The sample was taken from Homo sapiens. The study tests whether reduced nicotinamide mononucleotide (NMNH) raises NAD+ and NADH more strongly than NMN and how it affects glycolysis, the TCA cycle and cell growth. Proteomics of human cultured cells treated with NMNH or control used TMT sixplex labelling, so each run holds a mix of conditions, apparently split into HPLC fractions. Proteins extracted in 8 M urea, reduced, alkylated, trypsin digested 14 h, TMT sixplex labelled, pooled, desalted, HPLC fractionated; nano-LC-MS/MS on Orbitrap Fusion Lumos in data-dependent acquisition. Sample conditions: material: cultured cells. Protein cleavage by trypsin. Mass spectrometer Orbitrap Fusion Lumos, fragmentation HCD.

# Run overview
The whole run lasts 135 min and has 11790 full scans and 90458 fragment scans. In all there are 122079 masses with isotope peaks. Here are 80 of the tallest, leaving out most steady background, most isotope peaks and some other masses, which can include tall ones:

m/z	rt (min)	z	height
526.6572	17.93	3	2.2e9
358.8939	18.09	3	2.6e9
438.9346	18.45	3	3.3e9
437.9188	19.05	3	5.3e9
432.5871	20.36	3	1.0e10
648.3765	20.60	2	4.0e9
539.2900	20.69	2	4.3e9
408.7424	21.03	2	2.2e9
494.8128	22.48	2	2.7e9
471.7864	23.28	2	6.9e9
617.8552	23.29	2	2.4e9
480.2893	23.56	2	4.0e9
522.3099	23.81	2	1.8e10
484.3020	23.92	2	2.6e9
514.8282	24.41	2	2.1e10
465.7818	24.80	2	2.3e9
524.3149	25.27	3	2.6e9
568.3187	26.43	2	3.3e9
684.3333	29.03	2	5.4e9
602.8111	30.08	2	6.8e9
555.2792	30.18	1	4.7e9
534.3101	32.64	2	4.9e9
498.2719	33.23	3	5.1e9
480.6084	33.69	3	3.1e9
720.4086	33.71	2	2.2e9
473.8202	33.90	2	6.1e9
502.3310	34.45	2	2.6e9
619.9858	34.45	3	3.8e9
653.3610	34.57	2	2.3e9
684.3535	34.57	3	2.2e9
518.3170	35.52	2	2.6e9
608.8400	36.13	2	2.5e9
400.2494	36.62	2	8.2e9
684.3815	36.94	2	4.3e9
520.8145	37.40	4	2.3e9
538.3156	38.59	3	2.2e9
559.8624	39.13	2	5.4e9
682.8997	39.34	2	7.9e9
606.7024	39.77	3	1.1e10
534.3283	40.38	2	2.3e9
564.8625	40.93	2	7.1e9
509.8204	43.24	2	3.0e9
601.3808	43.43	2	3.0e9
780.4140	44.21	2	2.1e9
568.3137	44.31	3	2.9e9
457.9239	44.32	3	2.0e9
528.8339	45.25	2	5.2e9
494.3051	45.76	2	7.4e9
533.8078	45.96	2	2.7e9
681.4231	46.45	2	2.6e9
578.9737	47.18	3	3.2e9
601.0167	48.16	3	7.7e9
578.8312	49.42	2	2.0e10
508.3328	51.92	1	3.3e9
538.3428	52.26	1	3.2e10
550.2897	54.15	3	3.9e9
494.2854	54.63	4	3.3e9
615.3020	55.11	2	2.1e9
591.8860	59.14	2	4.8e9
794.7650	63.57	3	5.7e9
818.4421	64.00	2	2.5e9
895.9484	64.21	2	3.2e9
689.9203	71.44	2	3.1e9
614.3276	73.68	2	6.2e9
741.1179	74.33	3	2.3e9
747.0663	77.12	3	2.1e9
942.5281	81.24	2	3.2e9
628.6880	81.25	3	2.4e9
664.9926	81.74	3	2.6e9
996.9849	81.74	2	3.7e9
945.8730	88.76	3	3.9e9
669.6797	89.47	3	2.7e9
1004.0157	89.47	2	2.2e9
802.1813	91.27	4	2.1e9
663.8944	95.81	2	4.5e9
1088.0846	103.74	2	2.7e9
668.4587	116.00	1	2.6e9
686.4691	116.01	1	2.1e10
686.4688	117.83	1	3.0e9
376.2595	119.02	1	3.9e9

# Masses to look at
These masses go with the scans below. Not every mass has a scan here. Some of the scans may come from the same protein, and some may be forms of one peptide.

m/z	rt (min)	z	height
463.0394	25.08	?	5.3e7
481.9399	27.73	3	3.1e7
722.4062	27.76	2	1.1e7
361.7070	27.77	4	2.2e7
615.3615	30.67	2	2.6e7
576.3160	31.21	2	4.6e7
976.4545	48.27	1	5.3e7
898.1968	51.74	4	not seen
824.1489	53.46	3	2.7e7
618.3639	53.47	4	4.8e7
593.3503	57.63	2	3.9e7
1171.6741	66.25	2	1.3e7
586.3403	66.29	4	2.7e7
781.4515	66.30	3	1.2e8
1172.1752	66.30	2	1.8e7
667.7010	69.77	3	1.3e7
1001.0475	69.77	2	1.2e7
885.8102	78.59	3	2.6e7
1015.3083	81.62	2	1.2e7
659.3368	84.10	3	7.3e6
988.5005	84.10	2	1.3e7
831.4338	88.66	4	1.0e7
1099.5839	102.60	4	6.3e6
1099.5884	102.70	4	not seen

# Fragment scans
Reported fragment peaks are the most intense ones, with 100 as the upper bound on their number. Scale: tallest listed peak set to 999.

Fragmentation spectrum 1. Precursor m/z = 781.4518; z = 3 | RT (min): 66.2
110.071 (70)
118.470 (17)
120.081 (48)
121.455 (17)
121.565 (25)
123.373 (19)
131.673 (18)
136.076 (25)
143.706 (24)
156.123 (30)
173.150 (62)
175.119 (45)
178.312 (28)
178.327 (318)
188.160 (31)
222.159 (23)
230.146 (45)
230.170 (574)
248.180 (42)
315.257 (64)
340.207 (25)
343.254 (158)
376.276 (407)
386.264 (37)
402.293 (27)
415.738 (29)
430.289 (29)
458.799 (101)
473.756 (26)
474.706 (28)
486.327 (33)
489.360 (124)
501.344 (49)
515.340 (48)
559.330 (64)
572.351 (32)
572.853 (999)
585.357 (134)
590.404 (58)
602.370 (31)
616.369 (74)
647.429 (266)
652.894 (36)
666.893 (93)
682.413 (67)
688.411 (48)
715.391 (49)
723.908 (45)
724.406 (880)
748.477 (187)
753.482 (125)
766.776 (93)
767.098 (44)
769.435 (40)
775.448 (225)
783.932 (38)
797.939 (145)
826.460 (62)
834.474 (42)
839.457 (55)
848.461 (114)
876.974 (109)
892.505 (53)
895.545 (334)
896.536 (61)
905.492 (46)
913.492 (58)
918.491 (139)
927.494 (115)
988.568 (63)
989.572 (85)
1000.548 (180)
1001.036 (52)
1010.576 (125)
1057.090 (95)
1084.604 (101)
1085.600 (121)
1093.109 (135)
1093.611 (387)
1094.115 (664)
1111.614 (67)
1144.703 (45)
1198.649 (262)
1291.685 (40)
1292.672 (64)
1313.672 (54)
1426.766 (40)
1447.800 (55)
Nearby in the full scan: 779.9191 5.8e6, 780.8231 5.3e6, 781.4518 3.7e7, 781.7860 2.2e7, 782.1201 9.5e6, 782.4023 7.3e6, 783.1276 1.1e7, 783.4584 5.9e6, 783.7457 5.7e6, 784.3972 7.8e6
Ions assigned: 376.28 = y1+; 489.36 = y2+; 590.40 = y3+; 647.43 = y4+; 748.48 = y5+; 895.55 = y6+; 1010.58 = y7+; 1111.61 = y8+; 1198.65 = y9+; 1313.67 = y10+; 1426.77 = y11+; 892.51 = y12++; 1000.55 = y14++; 343.25 = b1+; 430.29 = b2+; 559.33 = b3+; 458.80 = b4++; 515.34 = b5++; 1144.70 = b6+; 572.85 = b6++; 616.37 = b7++; 666.89 = b8++; 1447.80 = b9+; 724.41 = b9++; 797.94 = b10++; 848.46 = b11++; 876.97 = b12++; 927.49 = b13++; 1093.61 = y8-H2O+; 715.39 = b9-H2O++; 839.46 = b11-H2O++; 918.49 = b13-H2O++; 315.26 = a1+; 402.29 = a2+; 775.45 = precursor-H2O+++; 120.08 = immonium F; 230.17 = intact tag
Likeliest peptide: [+229.1629]-LSEK[+229.1629]LDSTDFTGTIK[+229.1629]
P(correct): 99%
From: Transferrin receptor protein 1 (TFRC, P02786)

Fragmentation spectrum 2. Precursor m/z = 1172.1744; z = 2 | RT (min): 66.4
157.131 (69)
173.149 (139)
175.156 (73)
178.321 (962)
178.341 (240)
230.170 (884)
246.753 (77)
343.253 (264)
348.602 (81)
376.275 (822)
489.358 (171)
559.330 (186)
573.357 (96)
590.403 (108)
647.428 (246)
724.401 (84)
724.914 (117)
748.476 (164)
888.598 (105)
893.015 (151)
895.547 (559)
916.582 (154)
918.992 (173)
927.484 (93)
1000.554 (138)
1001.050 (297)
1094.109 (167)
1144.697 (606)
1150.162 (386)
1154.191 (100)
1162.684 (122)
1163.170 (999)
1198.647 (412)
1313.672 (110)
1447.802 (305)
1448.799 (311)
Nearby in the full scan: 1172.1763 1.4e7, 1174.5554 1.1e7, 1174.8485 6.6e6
Ions assigned: 376.28 = y1+; 489.36 = y2+; 590.40 = y3+; 647.43 = y4+; 748.48 = y5+; 895.55 = y6+; 1198.65 = y9+; 1313.67 = y10+; 1000.55 = y14++; 343.25 = b1+; 559.33 = b3+; 916.58 = b4+; 1144.70 = b6+; 1447.80 = b9+; 724.40 = b9++; 927.48 = b13++; 918.99 = b13-NH3++; 1163.17 = precursor-NH3++; 230.17 = intact tag; 1001.05 = y14++ M+1; 1448.80 = b9+ M+1
Likeliest peptide: [+229.1629]-LSEK[+229.1629]LDSTDFTGTIK[+229.1629] selected as M+1
P(correct): 99%
From: Transferrin receptor protein 1 (TFRC, P02786)

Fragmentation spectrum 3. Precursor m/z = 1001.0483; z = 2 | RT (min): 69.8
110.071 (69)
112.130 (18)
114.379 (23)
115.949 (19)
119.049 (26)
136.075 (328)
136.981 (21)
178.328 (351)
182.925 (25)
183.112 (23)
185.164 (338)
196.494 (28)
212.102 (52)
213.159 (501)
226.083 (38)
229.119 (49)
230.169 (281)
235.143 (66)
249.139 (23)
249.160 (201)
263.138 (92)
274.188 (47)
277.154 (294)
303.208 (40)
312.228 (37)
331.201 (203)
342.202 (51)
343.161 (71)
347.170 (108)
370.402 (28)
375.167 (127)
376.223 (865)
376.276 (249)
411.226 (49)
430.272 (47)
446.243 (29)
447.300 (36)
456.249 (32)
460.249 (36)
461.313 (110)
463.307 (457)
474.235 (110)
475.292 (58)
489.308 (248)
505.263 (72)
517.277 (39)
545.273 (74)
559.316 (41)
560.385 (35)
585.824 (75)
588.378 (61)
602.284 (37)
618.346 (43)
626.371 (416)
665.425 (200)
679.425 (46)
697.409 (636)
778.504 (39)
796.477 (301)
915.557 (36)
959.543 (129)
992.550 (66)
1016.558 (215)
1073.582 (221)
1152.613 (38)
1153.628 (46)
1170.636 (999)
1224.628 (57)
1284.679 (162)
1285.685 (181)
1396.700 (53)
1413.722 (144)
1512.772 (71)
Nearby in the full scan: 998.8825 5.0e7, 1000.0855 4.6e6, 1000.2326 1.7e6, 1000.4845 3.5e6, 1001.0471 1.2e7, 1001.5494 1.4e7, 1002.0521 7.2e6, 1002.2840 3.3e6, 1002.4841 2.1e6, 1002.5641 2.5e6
Ions assigned: 376.28 = y1+; 463.31 = y2+; 626.37 = y3+; 697.41 = y4+; 796.48 = y5+; 959.54 = y6+; 1016.56 = y7+; 1073.58 = y8+; 1170.64 = y9+; 585.82 = y9++; 1284.68 = y10+; 1413.72 = y11+; 213.16 = b2+; 376.22 = b3+; 489.31 = b4+; 588.38 = b5+; 1396.70 = y11-NH3+; 185.16 = a2+; 461.31 = a4+; 560.39 = a5+; 212.10 = internal NP; 229.12 = internal VE; 235.14 = internal VY-CO; 249.16 = internal YL-CO; 263.14 = internal VY; 277.15 = internal YL; 342.20 = internal LVE; 343.16 = internal VEN; 375.17 = internal PGGY; 456.25 = internal LVEN; 474.24 = internal PGGYV; 475.29 = internal VYLV; 505.26 = internal YLVE; 545.27 = internal PGGYVA; 136.08 = immonium Y; 230.17 = intact tag; 1285.69 = y10+ M+1
Likeliest peptide: LVYLVENPGGYVAYSK[+229.1629]
P(correct): 99%
From: Transferrin receptor protein 1 (TFRC, P02786)

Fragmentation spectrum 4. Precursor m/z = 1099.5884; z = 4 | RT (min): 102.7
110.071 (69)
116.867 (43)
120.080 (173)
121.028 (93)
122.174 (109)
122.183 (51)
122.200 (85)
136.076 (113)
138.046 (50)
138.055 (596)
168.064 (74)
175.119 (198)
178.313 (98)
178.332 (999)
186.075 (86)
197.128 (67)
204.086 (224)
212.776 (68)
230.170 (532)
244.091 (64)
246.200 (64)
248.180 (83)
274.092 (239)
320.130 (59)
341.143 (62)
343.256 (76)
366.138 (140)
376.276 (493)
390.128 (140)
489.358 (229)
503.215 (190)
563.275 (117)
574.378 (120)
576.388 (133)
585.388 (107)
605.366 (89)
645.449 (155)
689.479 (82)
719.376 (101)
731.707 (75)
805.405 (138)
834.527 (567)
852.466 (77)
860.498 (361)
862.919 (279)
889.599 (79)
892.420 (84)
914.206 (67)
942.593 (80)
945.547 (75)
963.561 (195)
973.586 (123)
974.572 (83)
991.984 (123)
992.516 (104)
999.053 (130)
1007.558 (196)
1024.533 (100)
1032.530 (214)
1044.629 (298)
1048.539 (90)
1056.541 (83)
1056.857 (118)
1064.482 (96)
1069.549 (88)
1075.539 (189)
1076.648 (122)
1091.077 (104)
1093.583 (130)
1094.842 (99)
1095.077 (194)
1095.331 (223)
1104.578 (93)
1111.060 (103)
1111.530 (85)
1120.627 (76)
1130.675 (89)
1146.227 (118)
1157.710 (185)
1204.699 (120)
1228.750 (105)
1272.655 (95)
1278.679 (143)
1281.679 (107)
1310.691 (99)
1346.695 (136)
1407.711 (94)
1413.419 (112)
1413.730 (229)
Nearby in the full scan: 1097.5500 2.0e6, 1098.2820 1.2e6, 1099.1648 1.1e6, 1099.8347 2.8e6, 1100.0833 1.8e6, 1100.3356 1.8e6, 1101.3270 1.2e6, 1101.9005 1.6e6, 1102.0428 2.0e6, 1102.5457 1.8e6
Ions assigned: 376.28 = y1+; 489.36 = y2+; 576.39 = y3+; 689.48 = y4+; 889.60 = y6+; 1228.75 = y10+; 942.59 = y14++; 563.28 = b3+; 892.42 = b6+; 1281.68 = b9+; 719.38 = b10++; 805.41 = b12++; 862.92 = b13++; 991.98 = b15++; 1032.53 = b22+++; 1094.84 = precursor-H2O++++; 1095.08 = precursor-NH3++++; 136.08 = immonium Y; 230.17 = intact tag; 1095.33 = precursor-NH3++++ M+1
Likeliest peptide: [+229.1629]-SMDLSEYIIRGDDEEWNEVLNK[+229.1629]AGPNASIISLK[+229.1629] selected as M+1
P(correct): 85%
From: RNA cytidine acetyltransferase (NAT10, Q9H0A0)

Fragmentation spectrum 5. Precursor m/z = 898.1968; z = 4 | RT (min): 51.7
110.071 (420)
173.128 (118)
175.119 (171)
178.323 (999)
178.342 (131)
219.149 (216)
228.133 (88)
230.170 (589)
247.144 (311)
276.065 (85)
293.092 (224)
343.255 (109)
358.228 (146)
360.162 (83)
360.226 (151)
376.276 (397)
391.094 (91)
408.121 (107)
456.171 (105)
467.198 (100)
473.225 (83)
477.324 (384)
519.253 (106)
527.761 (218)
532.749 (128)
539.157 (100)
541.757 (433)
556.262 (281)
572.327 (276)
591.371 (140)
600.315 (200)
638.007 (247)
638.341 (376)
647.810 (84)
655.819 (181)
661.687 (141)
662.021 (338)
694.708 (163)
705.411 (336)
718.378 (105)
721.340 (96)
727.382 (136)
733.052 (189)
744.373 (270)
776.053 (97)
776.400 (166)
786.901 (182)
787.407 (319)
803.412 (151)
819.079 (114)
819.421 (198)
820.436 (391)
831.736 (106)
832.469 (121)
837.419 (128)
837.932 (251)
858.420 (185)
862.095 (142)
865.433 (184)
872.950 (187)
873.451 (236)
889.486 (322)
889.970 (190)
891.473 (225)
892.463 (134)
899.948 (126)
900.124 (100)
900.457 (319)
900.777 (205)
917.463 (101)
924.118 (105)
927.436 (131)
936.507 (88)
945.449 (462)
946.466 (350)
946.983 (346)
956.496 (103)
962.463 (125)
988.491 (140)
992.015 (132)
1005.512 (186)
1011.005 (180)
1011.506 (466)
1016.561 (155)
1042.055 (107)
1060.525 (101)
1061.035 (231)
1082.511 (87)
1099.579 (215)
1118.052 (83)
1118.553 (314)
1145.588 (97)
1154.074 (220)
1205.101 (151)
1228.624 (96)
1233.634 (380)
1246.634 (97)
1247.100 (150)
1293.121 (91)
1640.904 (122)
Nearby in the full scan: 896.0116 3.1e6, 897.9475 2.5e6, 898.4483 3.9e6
Ions assigned: 376.28 = y1+; 477.32 = y2+; 591.37 = y3+; 705.41 = y4+; 820.44 = y5+; 891.47 = y6+; 1005.51 = y7+; 803.41 = y17+++; 358.23 = b1+; 572.33 = b3+; 744.37 = b5+; 858.42 = b6+; 945.45 = b7+; 1082.51 = b8+; 541.76 = b8++; 655.82 = b10++; 721.34 = b11++; 899.95 = b12++; 600.32 = b12+++; 956.50 = b13++; 638.01 = b13+++; 992.02 = b14++; 661.69 = b14+++; 694.71 = b15+++; 733.05 = b16+++; 776.05 = b17+++; 819.08 = b18+++; 862.10 = b19+++; 873.45 = y6-H2O+; 988.49 = y7-NH3+; 927.44 = b7-H2O+; 532.75 = b8-H2O++; 360.16 = internal VEM; 110.07 = immonium H; 230.17 = intact tag; 638.34 = b13+++ M+1; 662.02 = b14+++ M+1; 900.46 = b12++ M+1
Likeliest peptide: [+229.1629]-QVDGDNSHVEMK[+229.1629]LAVDEEENADNNTK[+229.1629] selected as M+1
P(correct): 98%
From: Transferrin receptor protein 1 (TFRC, P02786)

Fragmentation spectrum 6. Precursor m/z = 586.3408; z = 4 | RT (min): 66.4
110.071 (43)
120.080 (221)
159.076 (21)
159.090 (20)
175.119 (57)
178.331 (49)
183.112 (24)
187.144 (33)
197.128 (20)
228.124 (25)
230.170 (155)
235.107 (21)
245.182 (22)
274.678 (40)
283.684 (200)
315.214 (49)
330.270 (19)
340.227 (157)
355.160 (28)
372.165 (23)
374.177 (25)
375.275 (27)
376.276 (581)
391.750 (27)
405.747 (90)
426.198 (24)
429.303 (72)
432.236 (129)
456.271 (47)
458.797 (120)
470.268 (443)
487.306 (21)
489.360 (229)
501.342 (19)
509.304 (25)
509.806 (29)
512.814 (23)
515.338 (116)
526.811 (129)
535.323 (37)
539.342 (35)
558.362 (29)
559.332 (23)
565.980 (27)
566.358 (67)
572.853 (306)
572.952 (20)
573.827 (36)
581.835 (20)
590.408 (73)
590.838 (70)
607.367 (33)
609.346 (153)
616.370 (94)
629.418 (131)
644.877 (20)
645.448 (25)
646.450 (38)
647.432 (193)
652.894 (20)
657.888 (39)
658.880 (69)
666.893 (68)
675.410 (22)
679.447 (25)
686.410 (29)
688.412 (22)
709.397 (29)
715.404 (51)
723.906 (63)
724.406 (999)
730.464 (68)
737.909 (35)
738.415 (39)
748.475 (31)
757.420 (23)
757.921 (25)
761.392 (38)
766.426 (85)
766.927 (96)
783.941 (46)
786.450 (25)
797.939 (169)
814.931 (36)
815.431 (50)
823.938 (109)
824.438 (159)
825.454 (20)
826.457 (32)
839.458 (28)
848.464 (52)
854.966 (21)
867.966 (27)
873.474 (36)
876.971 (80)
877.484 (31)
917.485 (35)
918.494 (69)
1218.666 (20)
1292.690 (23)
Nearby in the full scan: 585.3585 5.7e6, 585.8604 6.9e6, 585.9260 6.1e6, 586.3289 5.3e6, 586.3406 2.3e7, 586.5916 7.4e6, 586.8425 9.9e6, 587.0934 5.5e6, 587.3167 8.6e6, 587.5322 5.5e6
Same neutral mass as scan 1, at another charge and at about the same time. The peaks in common include scan 1's b10++, b11++, b12++, y1+, y2+, y3+, y4+ and y5+.
Ions assigned: 376.28 = y1+; 489.36 = y2+; 245.18 = y2++; 590.41 = y3+; 647.43 = y4+; 748.48 = y5+; 559.33 = b3+; 458.80 = b4++; 515.34 = b5++; 572.85 = b6++; 616.37 = b7++; 666.89 = b8++; 724.41 = b9++; 797.94 = b10++; 848.46 = b11++; 876.97 = b12++; 629.42 = y4-H2O+; 315.21 = y4-H2O++; 730.46 = y5-H2O+; 607.37 = b7-H2O++; 657.89 = b8-H2O++; 715.40 = b9-H2O++; 839.46 = b11-H2O++; 867.97 = b12-H2O++; 918.49 = b13-H2O++; 581.84 = precursor-H2O++++; 159.08 = internal TG; 487.31 = internal EK[+229.1629]; 120.08 = immonium F; 230.17 = intact tag
Likeliest peptide: [+229.1629]-LSEK[+229.1629]LDSTDFTGTIK[+229.1629]
P(correct): 99%
From: Transferrin receptor protein 1 (TFRC, P02786)

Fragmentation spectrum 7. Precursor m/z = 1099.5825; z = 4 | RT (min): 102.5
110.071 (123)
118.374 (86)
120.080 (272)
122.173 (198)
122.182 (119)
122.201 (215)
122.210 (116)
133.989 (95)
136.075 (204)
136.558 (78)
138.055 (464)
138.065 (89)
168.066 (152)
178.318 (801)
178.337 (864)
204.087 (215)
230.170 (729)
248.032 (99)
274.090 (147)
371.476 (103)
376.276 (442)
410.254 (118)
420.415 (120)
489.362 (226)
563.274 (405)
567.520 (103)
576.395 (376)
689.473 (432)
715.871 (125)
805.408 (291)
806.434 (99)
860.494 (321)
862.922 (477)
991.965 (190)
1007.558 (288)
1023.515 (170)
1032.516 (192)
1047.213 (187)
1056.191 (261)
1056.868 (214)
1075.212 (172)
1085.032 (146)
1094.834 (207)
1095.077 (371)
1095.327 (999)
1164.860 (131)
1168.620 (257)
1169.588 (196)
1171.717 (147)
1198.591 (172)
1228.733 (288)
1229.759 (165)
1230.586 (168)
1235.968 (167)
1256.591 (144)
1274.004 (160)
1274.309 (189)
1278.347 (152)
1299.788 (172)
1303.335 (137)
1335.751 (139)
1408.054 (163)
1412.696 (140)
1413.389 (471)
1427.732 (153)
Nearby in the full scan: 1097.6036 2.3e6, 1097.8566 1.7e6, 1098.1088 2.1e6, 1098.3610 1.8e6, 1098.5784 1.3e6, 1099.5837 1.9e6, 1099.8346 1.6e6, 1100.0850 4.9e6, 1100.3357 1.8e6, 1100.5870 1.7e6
Ions assigned: 376.28 = y1+; 489.36 = y2+; 576.40 = y3+; 689.47 = y4+; 1171.72 = y9+; 1228.73 = y10+; 1299.79 = y11+; 1335.75 = y20++; 563.27 = b3+; 805.41 = b12++; 862.92 = b13++; 991.97 = b15++; 1032.52 = b22+++; 1056.19 = b23+++; 1075.21 = b24+++; 1235.97 = b29+++; 1094.83 = precursor-H2O++++; 1095.08 = precursor-NH3++++; 136.08 = immonium Y; 230.17 = intact tag; 1095.33 = precursor-NH3++++ M+1
Likeliest peptide: [+229.1629]-SMDLSEYIIRGDDEEWNEVLNK[+229.1629]AGPNASIISLK[+229.1629] selected as M+1
P(correct): 75%
Runners-up: [+229.1629]-SMDLSEYIIRGDDEEWN[+0.9840]EVLNK[+229.1629]AGPNASIISLK[+229.1629] [10%]
Either deamidation, or the instrument picked a heavier isotope.
From: RNA cytidine acetyltransferase (NAT10, Q9H0A0)

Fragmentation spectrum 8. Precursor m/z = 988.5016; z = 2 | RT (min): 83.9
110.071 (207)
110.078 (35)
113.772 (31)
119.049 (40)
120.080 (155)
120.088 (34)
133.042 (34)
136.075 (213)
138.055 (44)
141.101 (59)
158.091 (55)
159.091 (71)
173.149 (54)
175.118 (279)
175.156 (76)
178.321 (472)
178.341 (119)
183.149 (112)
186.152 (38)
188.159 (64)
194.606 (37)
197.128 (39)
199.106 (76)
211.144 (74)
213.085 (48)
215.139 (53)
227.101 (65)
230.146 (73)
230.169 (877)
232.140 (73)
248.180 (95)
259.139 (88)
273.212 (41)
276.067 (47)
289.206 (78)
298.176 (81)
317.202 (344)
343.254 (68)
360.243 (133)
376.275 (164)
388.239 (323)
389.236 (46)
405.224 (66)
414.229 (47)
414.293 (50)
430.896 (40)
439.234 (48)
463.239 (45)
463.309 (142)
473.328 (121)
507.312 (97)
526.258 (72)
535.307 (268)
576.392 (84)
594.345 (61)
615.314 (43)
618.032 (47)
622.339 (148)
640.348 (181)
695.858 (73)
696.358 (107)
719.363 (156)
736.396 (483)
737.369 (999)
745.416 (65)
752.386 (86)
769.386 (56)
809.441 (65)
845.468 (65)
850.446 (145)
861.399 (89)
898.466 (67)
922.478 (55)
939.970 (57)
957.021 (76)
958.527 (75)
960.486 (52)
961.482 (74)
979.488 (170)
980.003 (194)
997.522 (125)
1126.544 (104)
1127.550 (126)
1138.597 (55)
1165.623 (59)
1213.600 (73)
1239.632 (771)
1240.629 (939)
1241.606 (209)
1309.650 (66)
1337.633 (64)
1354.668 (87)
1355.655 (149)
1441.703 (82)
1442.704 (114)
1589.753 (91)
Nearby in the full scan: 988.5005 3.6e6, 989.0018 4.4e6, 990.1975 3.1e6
Ions assigned: 175.12 = y1+; 439.23 = y3+; 526.26 = y4+; 736.40 = y6+; 922.48 = y8+; 979.49 = y9+; 1126.54 = y10+; 1239.63 = y11+; 1354.67 = y12+; 1441.70 = y13+; 317.20 = b1+; 388.24 = b2+; 535.31 = b3+; 622.34 = b4+; 737.37 = b5+; 850.45 = b6+; 997.52 = b7+; 1240.63 = b10+; 1337.63 = b11+; 158.09 = y1-NH3+; 259.14 = y2-NH3+; 961.48 = y9-H2O+; 719.36 = b5-H2O+; 289.21 = a1+; 360.24 = a2+; 507.31 = a3+; 594.35 = a4+; 980.00 = precursor-NH3++; 183.15 = internal PL-CO; 199.11 = internal EP-CO; 211.14 = internal PL; 227.10 = internal EP; 298.18 = internal PLS; 120.08 = immonium F; 136.08 = immonium Y; 230.17 = intact tag; 1127.55 = y10+ M+1; 1442.70 = y13+ M+1
Likeliest peptide: [+229.1629]-SAFSN[+0.9840]LFGGEPLSYTR
P(correct): 99%
From: Transferrin receptor protein 1 (TFRC, P02786)

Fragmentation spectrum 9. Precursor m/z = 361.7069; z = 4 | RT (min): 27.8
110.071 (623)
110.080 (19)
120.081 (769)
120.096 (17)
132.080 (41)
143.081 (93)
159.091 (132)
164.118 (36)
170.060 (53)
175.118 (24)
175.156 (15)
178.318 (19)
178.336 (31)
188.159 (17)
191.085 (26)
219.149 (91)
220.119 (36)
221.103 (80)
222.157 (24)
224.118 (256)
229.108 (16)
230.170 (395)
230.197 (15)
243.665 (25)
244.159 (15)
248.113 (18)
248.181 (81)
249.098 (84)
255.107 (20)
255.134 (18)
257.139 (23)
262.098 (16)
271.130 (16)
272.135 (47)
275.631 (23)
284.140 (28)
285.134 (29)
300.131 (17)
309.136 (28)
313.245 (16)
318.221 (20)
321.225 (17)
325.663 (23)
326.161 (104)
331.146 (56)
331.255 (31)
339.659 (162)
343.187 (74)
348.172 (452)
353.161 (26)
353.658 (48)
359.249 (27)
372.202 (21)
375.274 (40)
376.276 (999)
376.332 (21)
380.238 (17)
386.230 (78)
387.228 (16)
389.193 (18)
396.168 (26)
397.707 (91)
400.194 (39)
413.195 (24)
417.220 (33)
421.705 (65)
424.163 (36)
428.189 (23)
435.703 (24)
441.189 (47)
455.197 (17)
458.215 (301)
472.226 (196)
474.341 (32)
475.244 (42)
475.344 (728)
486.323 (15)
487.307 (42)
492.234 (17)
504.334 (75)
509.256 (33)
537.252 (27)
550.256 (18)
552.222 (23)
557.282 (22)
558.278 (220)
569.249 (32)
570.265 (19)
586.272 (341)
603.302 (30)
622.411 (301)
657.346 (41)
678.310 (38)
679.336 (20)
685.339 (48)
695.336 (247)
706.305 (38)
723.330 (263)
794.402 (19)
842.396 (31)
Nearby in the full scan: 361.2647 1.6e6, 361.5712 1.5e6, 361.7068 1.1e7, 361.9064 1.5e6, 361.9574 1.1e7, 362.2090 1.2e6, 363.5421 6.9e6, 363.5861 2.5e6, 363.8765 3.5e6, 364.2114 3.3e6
Ions assigned: 376.28 = y1+; 475.34 = y2+; 622.41 = y3+; 380.24 = y4++; 557.28 = b4+; 685.34 = b5+; 359.25 = y1-NH3+; 657.35 = a5+; 400.19 = internal RDQ; 413.20 = internal QHF; 458.22 = internal WRD; 537.25 = internal RDQH; 586.27 = internal WRDQ; 110.07 = immonium H; 120.08 = immonium F; 159.09 = immonium W; 230.17 = intact tag
Likeliest peptide: VWRDQHFVK[+229.1629]
P(correct): 98%
From: Transferrin receptor protein 1 (TFRC, P02786)

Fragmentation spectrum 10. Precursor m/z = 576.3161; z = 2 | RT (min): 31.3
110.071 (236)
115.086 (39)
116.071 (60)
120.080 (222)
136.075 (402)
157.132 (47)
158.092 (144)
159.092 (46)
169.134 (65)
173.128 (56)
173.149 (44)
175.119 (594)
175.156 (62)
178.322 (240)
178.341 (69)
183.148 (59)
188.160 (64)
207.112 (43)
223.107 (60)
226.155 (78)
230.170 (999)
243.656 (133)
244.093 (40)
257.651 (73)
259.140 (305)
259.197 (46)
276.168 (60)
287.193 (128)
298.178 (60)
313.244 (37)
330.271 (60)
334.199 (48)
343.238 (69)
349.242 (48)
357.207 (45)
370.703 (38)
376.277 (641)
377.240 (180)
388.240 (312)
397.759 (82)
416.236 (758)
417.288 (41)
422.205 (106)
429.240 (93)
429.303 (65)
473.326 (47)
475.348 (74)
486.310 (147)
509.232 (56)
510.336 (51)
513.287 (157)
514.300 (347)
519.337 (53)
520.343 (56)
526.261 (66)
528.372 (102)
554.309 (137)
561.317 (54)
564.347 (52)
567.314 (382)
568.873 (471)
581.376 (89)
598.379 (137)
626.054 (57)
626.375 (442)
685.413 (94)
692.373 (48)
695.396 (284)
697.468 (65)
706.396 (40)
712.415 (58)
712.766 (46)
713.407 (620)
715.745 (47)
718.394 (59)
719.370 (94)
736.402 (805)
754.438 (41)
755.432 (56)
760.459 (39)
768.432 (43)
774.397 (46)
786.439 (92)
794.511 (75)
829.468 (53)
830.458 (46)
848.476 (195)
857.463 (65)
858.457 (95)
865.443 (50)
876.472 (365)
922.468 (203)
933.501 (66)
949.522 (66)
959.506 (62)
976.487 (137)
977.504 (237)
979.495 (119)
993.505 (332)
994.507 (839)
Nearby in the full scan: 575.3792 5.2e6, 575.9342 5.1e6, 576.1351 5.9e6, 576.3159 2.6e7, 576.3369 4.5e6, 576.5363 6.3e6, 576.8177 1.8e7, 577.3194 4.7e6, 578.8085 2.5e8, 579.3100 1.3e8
Compared with scan 8, the neutral mass is about 824.37 Da lighter. Shared peaks include that scan's y1+, y4+ and y6+.
Ions assigned: 175.12 = y1+; 276.17 = y2+; 526.26 = y4+; 736.40 = y6+; 865.44 = y7+; 287.19 = b1+; 416.24 = b2+; 513.29 = b3+; 626.38 = b4+; 713.41 = b5+; 876.47 = b6+; 977.50 = b7+; 158.09 = y1-NH3+; 259.14 = y2-NH3+; 422.21 = y3-NH3+; 509.23 = y4-NH3+; 718.39 = y6-H2O+; 719.37 = y6-NH3+; 695.40 = b5-H2O+; 858.46 = b6-H2O+; 959.51 = b7-H2O+; 259.20 = a1+; 388.24 = a2+; 598.38 = a4+; 685.41 = a5+; 848.48 = a6+; 949.52 = a7+; 567.31 = precursor-H2O++; 298.18 = internal PLS; 136.08 = immonium Y; 230.17 = intact tag
Likeliest peptide: [+229.1629]-GEPLSYTR
P(correct): 99%
From: Transferrin receptor protein 1 (TFRC, P02786)

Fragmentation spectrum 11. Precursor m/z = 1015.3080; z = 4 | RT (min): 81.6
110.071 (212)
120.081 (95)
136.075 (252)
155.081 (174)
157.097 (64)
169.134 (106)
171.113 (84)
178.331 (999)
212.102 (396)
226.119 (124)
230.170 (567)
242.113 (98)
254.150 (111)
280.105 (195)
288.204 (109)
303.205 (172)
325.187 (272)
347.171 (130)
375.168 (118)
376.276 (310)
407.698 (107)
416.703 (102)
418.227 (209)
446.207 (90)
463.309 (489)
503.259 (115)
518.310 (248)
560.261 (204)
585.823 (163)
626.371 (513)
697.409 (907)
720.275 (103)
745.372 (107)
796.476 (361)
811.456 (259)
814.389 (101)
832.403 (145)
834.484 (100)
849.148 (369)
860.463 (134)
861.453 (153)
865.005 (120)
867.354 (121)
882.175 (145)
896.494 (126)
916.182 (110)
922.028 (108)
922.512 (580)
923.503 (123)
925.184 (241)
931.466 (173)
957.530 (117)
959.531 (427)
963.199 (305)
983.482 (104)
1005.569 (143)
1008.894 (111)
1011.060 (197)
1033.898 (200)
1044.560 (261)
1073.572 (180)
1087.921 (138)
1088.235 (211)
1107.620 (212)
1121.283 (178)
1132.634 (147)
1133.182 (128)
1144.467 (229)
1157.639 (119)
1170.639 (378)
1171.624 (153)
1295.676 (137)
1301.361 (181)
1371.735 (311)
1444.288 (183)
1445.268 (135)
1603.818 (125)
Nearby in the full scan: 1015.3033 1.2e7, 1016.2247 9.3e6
Ions assigned: 376.28 = y1+; 463.31 = y2+; 626.37 = y3+; 697.41 = y4+; 796.48 = y5+; 959.53 = y6+; 1073.57 = y8+; 1170.64 = y9+; 585.82 = y9++; 1107.62 = y18++; 503.26 = b3+; 745.37 = b5+; 832.40 = b6+; 931.47 = b7+; 1044.56 = b8+; 1157.64 = b9+; 1371.74 = b11+; 865.01 = b12++; 922.51 = b13++; 811.46 = b18+++; 849.15 = b19+++; 882.18 = b20+++; 925.18 = b21+++; 1444.29 = b22++; 963.20 = b22+++; 1087.92 = b26+++; 814.39 = b6-H2O+; 155.08 = internal PG; 171.11 = internal VA; 212.10 = internal NP; 375.17 = internal PGGY; 136.08 = immonium Y; 230.17 = intact tag
Likeliest peptide: [+229.1629]-DSAQNSVIIVDK[+229.1629]N[+0.9840]GRLVYLVENPGGYVAYSK[+229.1629] selected as M+1
P(correct): 85%
From: Transferrin receptor protein 1 (TFRC, P02786)

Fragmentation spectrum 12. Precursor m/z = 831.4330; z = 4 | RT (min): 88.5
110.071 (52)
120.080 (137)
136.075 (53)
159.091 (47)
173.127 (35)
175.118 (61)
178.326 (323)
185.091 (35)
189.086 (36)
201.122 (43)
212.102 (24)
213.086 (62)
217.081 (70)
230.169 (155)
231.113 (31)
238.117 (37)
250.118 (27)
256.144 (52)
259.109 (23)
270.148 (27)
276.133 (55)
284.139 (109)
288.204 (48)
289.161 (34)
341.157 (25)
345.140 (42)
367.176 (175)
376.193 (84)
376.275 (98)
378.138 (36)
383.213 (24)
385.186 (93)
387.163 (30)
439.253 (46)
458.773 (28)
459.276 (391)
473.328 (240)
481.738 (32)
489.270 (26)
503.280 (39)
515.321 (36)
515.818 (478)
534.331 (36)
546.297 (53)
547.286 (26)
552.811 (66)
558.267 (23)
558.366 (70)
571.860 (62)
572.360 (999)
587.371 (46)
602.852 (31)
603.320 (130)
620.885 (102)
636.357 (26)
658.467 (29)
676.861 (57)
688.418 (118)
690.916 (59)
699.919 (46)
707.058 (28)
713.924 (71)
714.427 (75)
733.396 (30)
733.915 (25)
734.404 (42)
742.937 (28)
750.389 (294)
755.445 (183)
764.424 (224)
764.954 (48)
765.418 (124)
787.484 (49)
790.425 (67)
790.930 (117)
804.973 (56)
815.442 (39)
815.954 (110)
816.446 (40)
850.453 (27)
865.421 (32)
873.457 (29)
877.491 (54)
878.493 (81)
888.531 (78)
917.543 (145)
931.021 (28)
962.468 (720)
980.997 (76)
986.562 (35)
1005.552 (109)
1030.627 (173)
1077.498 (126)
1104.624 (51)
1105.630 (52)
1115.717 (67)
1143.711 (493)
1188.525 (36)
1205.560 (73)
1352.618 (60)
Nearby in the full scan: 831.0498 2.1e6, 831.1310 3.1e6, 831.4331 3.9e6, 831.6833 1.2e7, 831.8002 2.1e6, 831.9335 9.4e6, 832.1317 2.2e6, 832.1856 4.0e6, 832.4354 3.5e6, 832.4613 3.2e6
Ions assigned: 175.12 = y1+; 289.16 = y3+; 376.19 = y4+; 546.30 = y6+; 603.32 = y7+; 750.39 = y8+; 865.42 = y9+; 962.47 = y10+; 481.74 = y10++; 1077.50 = y11+; 1205.56 = y12+; 1352.62 = y13+; 658.47 = b2+; 917.54 = b5+; 459.28 = b5++; 1030.63 = b6+; 515.82 = b6++; 1143.71 = b7+; 572.36 = b7++; 620.89 = b8++; 713.92 = b9++; 1188.53 = y12-NH3+; 755.45 = b10-H2O++; 804.97 = b11-H2O++; 1115.72 = a7+; 173.13 = internal TV-CO; 185.09 = internal DP-CO; 189.09 = internal SE-CO; 201.12 = internal TV; 213.09 = internal DP; 217.08 = internal SE; 256.14 = internal PW-CO; 276.13 = internal QF; 284.14 = internal PW; 345.14 = internal SEQ; 367.18 = internal PWT-H2O; 385.19 = internal PWT; 439.25 = internal DLIP; 120.08 = immonium F; 159.09 = immonium W; 230.17 = intact tag; 714.43 = b9++ M+1
Likeliest peptide: [+229.1629]-K[+229.1629]ASGDLIPWTVSEQFQDPDFGGLSGGR
P(correct): 99%
From: RNA cytidine acetyltransferase (NAT10, Q9H0A0)

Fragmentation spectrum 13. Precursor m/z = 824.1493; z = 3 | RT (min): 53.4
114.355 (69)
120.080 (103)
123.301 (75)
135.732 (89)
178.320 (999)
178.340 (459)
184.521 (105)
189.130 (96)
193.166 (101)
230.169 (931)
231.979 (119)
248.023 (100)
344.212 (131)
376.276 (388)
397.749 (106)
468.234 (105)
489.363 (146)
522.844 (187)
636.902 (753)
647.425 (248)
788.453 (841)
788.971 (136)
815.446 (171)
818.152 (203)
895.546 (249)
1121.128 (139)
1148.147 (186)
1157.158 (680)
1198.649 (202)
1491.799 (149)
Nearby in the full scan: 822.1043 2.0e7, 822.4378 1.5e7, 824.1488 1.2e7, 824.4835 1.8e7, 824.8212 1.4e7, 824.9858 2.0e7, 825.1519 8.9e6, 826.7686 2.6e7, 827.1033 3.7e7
Compared with scan 6, this peptide measures about 128.09 Da heavier. The peaks in common include scan 6's y1+, y2+ and y4+. Moved by the same mass, divided by the ion's charge: that scan's b4++ to 522.84 (b5++ here), b6++ to 636.90 (b7++ here), b9++ to 788.45 (b10++ here).
Ions assigned: 376.28 = y1+; 489.36 = y2+; 647.43 = y4+; 895.55 = y6+; 1198.65 = y9+; 344.21 = b4++; 522.84 = b5++; 636.90 = b7++; 788.45 = b10++; 818.15 = precursor-H2O+++; 120.08 = immonium F; 230.17 = intact tag
Likeliest peptide: [+229.1629]-KLSEK[+229.1629]LDSTDFTGTIK[+229.1629]
P(correct): 85%
Runners-up: K[+229.1629]LSEK[+229.1629]LDSTDFTGTIK[+229.1629] [5%]
Localization is not certain.
From: Transferrin receptor protein 1 (TFRC, P02786)

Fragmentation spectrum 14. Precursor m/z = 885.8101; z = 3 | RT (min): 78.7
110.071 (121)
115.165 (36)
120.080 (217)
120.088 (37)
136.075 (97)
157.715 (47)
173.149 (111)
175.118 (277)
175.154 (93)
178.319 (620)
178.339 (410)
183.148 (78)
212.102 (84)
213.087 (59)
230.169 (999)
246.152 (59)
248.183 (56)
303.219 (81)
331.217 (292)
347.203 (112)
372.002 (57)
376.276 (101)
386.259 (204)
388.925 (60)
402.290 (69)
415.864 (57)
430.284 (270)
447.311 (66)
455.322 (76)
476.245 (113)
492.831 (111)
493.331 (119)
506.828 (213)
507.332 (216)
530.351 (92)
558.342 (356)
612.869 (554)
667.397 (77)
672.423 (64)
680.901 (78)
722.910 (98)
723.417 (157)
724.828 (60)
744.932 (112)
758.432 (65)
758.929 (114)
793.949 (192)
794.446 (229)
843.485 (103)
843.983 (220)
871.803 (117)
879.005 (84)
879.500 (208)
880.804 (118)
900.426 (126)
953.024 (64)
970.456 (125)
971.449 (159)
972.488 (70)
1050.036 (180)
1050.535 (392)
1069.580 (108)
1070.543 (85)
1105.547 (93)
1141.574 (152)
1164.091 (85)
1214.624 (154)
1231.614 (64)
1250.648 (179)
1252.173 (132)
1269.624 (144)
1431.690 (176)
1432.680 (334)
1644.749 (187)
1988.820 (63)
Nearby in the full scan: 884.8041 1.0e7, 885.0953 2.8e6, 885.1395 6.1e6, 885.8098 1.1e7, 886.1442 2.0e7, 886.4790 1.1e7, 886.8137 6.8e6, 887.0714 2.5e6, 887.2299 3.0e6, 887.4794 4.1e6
Ions assigned: 175.12 = y1+; 246.15 = y2+; 347.20 = y3+; 476.25 = y4+; 970.46 = y8+; 1431.69 = y13+; 331.22 = b1+; 430.28 = b2+; 558.34 = b3+; 506.83 = b5++; 612.87 = b7++; 722.91 = b9++; 758.43 = b10++; 793.95 = b11++; 843.49 = b12++; 879.01 = b13++; 303.22 = a1+; 402.29 = a2+; 530.35 = a3+; 667.40 = internal PK[+229.1629]PD; 120.08 = immonium F; 136.08 = immonium Y; 230.17 = intact tag; 507.33 = b5++ M+1; 723.42 = b9++ M+1; 758.93 = b10++ M+1; 794.45 = b11++ M+1
Likeliest peptide: [+229.1629]-TVQPK[+229.1629]PDYGAAVAFFEETAR
P(correct): 99%
From: Aminoacylase-1 (ACY1, Q03154)

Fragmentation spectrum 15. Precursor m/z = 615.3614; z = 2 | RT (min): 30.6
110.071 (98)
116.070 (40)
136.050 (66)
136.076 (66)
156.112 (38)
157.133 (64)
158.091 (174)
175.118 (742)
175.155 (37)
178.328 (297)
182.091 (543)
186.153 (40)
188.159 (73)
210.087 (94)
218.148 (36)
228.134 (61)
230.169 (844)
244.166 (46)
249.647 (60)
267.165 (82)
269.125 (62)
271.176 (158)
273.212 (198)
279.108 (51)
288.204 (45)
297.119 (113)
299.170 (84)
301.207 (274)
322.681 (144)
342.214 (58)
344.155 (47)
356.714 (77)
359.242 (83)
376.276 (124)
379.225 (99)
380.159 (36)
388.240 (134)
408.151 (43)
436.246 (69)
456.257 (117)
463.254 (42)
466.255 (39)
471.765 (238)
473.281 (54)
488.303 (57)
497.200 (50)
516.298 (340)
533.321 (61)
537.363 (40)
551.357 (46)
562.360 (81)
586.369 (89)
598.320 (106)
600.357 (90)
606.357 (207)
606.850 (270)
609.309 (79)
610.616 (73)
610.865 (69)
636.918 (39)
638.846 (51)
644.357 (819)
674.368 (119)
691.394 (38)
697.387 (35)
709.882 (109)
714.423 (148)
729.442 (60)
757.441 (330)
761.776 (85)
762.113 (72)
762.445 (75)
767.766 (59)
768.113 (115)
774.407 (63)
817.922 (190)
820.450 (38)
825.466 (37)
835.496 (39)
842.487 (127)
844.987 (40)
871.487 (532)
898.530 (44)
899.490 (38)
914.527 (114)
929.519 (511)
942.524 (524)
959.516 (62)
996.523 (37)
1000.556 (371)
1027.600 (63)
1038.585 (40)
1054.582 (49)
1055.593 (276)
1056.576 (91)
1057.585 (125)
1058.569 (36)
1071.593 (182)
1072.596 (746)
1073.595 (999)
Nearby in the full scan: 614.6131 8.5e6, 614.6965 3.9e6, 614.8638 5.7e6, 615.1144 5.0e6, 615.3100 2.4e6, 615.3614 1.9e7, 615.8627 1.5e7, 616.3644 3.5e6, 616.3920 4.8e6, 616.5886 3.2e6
Ions assigned: 175.12 = y1+; 288.20 = y2+; 359.24 = y3+; 473.28 = y4+; 586.37 = y5+; 714.42 = y6+; 842.49 = y7+; 929.52 = y8+; 301.21 = b1+; 388.24 = b2+; 516.30 = b3+; 644.36 = b4+; 757.44 = b5+; 871.49 = b6+; 942.52 = b7+; 1055.59 = b8+; 158.09 = y1-NH3+; 271.18 = y2-NH3+; 342.21 = y3-NH3+; 456.26 = y4-NH3+; 825.47 = y7-NH3+; 1038.59 = b8-NH3+; 273.21 = a1+; 488.30 = a3+; 729.44 = a5+; 914.53 = a7+; 606.36 = precursor-H2O++; 606.85 = precursor-NH3++; 228.13 = internal IN; 299.17 = internal INA; 344.16 = internal SQQ; 230.17 = intact tag
Likeliest peptide: [+229.1629]-ASQQINALR
P(correct): 99%
From: Kinesin-like protein KIF21A (KIF21A, Q7Z4S6)

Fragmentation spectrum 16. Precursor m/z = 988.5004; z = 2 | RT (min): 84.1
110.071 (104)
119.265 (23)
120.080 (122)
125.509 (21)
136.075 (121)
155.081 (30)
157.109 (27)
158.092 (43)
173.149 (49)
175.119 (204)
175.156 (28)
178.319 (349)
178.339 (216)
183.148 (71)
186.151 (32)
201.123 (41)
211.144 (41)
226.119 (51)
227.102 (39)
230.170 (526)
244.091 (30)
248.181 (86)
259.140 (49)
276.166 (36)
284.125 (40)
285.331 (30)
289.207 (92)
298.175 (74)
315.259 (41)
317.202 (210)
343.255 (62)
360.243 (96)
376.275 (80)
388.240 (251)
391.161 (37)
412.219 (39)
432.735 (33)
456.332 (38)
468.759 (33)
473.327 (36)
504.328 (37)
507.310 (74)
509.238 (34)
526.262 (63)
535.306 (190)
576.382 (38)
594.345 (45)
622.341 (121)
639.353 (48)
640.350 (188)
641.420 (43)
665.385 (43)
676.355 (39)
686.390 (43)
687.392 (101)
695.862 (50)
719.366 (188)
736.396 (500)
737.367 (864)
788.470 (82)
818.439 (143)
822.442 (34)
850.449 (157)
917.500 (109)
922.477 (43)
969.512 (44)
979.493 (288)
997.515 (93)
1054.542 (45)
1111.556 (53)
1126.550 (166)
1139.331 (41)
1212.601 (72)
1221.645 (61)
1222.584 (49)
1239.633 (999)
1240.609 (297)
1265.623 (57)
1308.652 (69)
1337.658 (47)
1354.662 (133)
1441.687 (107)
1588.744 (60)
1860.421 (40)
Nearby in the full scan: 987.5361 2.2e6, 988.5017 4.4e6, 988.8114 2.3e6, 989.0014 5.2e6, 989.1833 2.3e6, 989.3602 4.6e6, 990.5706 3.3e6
Same precursor as scan 8 and at about the same time. Shared peaks include that scan's y1+, y4+, y6+, y9+, y10+, y11+, y12+ and y13+.
Ions assigned: 175.12 = y1+; 276.17 = y2+; 526.26 = y4+; 639.35 = y5+; 736.40 = y6+; 979.49 = y9+; 1126.55 = y10+; 1239.63 = y11+; 1354.66 = y12+; 1441.69 = y13+; 1588.74 = y14+; 317.20 = b1+; 388.24 = b2+; 535.31 = b3+; 622.34 = b4+; 737.37 = b5+; 850.45 = b6+; 997.52 = b7+; 1054.54 = b8+; 1111.56 = b9+; 1240.61 = b10+; 1337.66 = b11+; 157.11 = y1-H2O+; 158.09 = y1-NH3+; 259.14 = y2-NH3+; 509.24 = y4-NH3+; 1222.58 = b10-H2O+; 289.21 = a1+; 360.24 = a2+; 507.31 = a3+; 594.35 = a4+; 1212.60 = a10+; 183.15 = internal PL-CO; 201.12 = internal LS; 211.14 = internal PL; 227.10 = internal EP; 244.09 = internal GGE; 284.13 = internal GEP; 298.18 = internal PLS; 391.16 = internal FGGE; 120.08 = immonium F; 136.08 = immonium Y; 230.17 = intact tag
Likeliest peptide: [+229.1629]-SAFSN[+0.9840]LFGGEPLSYTR
P(correct): 99%
From: Transferrin receptor protein 1 (TFRC, P02786)

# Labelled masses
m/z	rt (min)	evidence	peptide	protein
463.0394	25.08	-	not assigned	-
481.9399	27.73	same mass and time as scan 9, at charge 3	VWRDQHFVK[+229.1629]	TFRC
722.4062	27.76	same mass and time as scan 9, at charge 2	VWRDQHFVK[+229.1629]	TFRC
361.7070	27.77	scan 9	VWRDQHFVK[+229.1629]	TFRC
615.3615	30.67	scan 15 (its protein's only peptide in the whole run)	[+229.1629]-ASQQINALR	KIF21A (rests on one peptide)
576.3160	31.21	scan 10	[+229.1629]-GEPLSYTR	TFRC
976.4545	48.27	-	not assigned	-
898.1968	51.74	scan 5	[+229.1629]-QVDGDNSHVEMK[+229.1629]LAVDEEENADNNTK[+229.1629] selected as M+1	TFRC
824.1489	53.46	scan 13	[+229.1629]-KLSEK[+229.1629]LDSTDFTGTIK[+229.1629] (site uncertain)	TFRC
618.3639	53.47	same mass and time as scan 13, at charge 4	[+229.1629]-KLSEK[+229.1629]LDSTDFTGTIK[+229.1629] (site uncertain)	TFRC
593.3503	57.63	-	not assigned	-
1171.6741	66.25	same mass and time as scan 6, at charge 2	[+229.1629]-LSEK[+229.1629]LDSTDFTGTIK[+229.1629]	TFRC
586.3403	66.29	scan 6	[+229.1629]-LSEK[+229.1629]LDSTDFTGTIK[+229.1629]	TFRC
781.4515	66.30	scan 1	[+229.1629]-LSEK[+229.1629]LDSTDFTGTIK[+229.1629]	TFRC
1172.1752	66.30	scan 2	[+229.1629]-LSEK[+229.1629]LDSTDFTGTIK[+229.1629] selected as M+1	TFRC
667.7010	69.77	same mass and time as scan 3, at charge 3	LVYLVENPGGYVAYSK[+229.1629]	TFRC
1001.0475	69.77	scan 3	LVYLVENPGGYVAYSK[+229.1629]	TFRC
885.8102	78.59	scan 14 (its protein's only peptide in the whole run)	[+229.1629]-TVQPK[+229.1629]PDYGAAVAFFEETAR	ACY1 (rests on one peptide)
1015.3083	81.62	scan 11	[+229.1629]-DSAQNSVIIVDK[+229.1629]N[+0.9840]GRLVYLVENPGGYVAYSK[+229.1629] selected as M+1	TFRC
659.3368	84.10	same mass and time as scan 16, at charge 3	[+229.1629]-SAFSN[+0.9840]LFGGEPLSYTR	TFRC
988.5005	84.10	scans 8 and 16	[+229.1629]-SAFSN[+0.9840]LFGGEPLSYTR	TFRC
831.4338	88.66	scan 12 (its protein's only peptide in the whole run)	[+229.1629]-K[+229.1629]ASGDLIPWTVSEQFQDPDFGGLSGGR	NAT10 (rests on one peptide)
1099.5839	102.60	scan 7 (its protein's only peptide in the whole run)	[+229.1629]-SMDLSEYIIRGDDEEWNEVLNK[+229.1629]AGPNASIISLK[+229.1629] selected as M+1 (uncertain)	NAT10 (rests on one peptide)
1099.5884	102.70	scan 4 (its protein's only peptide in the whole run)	[+229.1629]-SMDLSEYIIRGDDEEWNEVLNK[+229.1629]AGPNASIISLK[+229.1629] selected as M+1	NAT10 (rests on one peptide)

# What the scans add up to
- Scans 1, 2, 3, 5, 6, 8, 9, 10, 11, 13 and 16: 8 peptides of Transferrin receptor protein 1 (TFRC, P02786). These scans cover residues 7-22, 28-53, 130-145, 181-189 and 194-224 of its 760 residues.
- Scans 4, 7 and 12: 2 peptides of RNA cytidine acetyltransferase (NAT10, Q9H0A0). These scans cover residues 599-625 and 957-989 of its 1025 residues.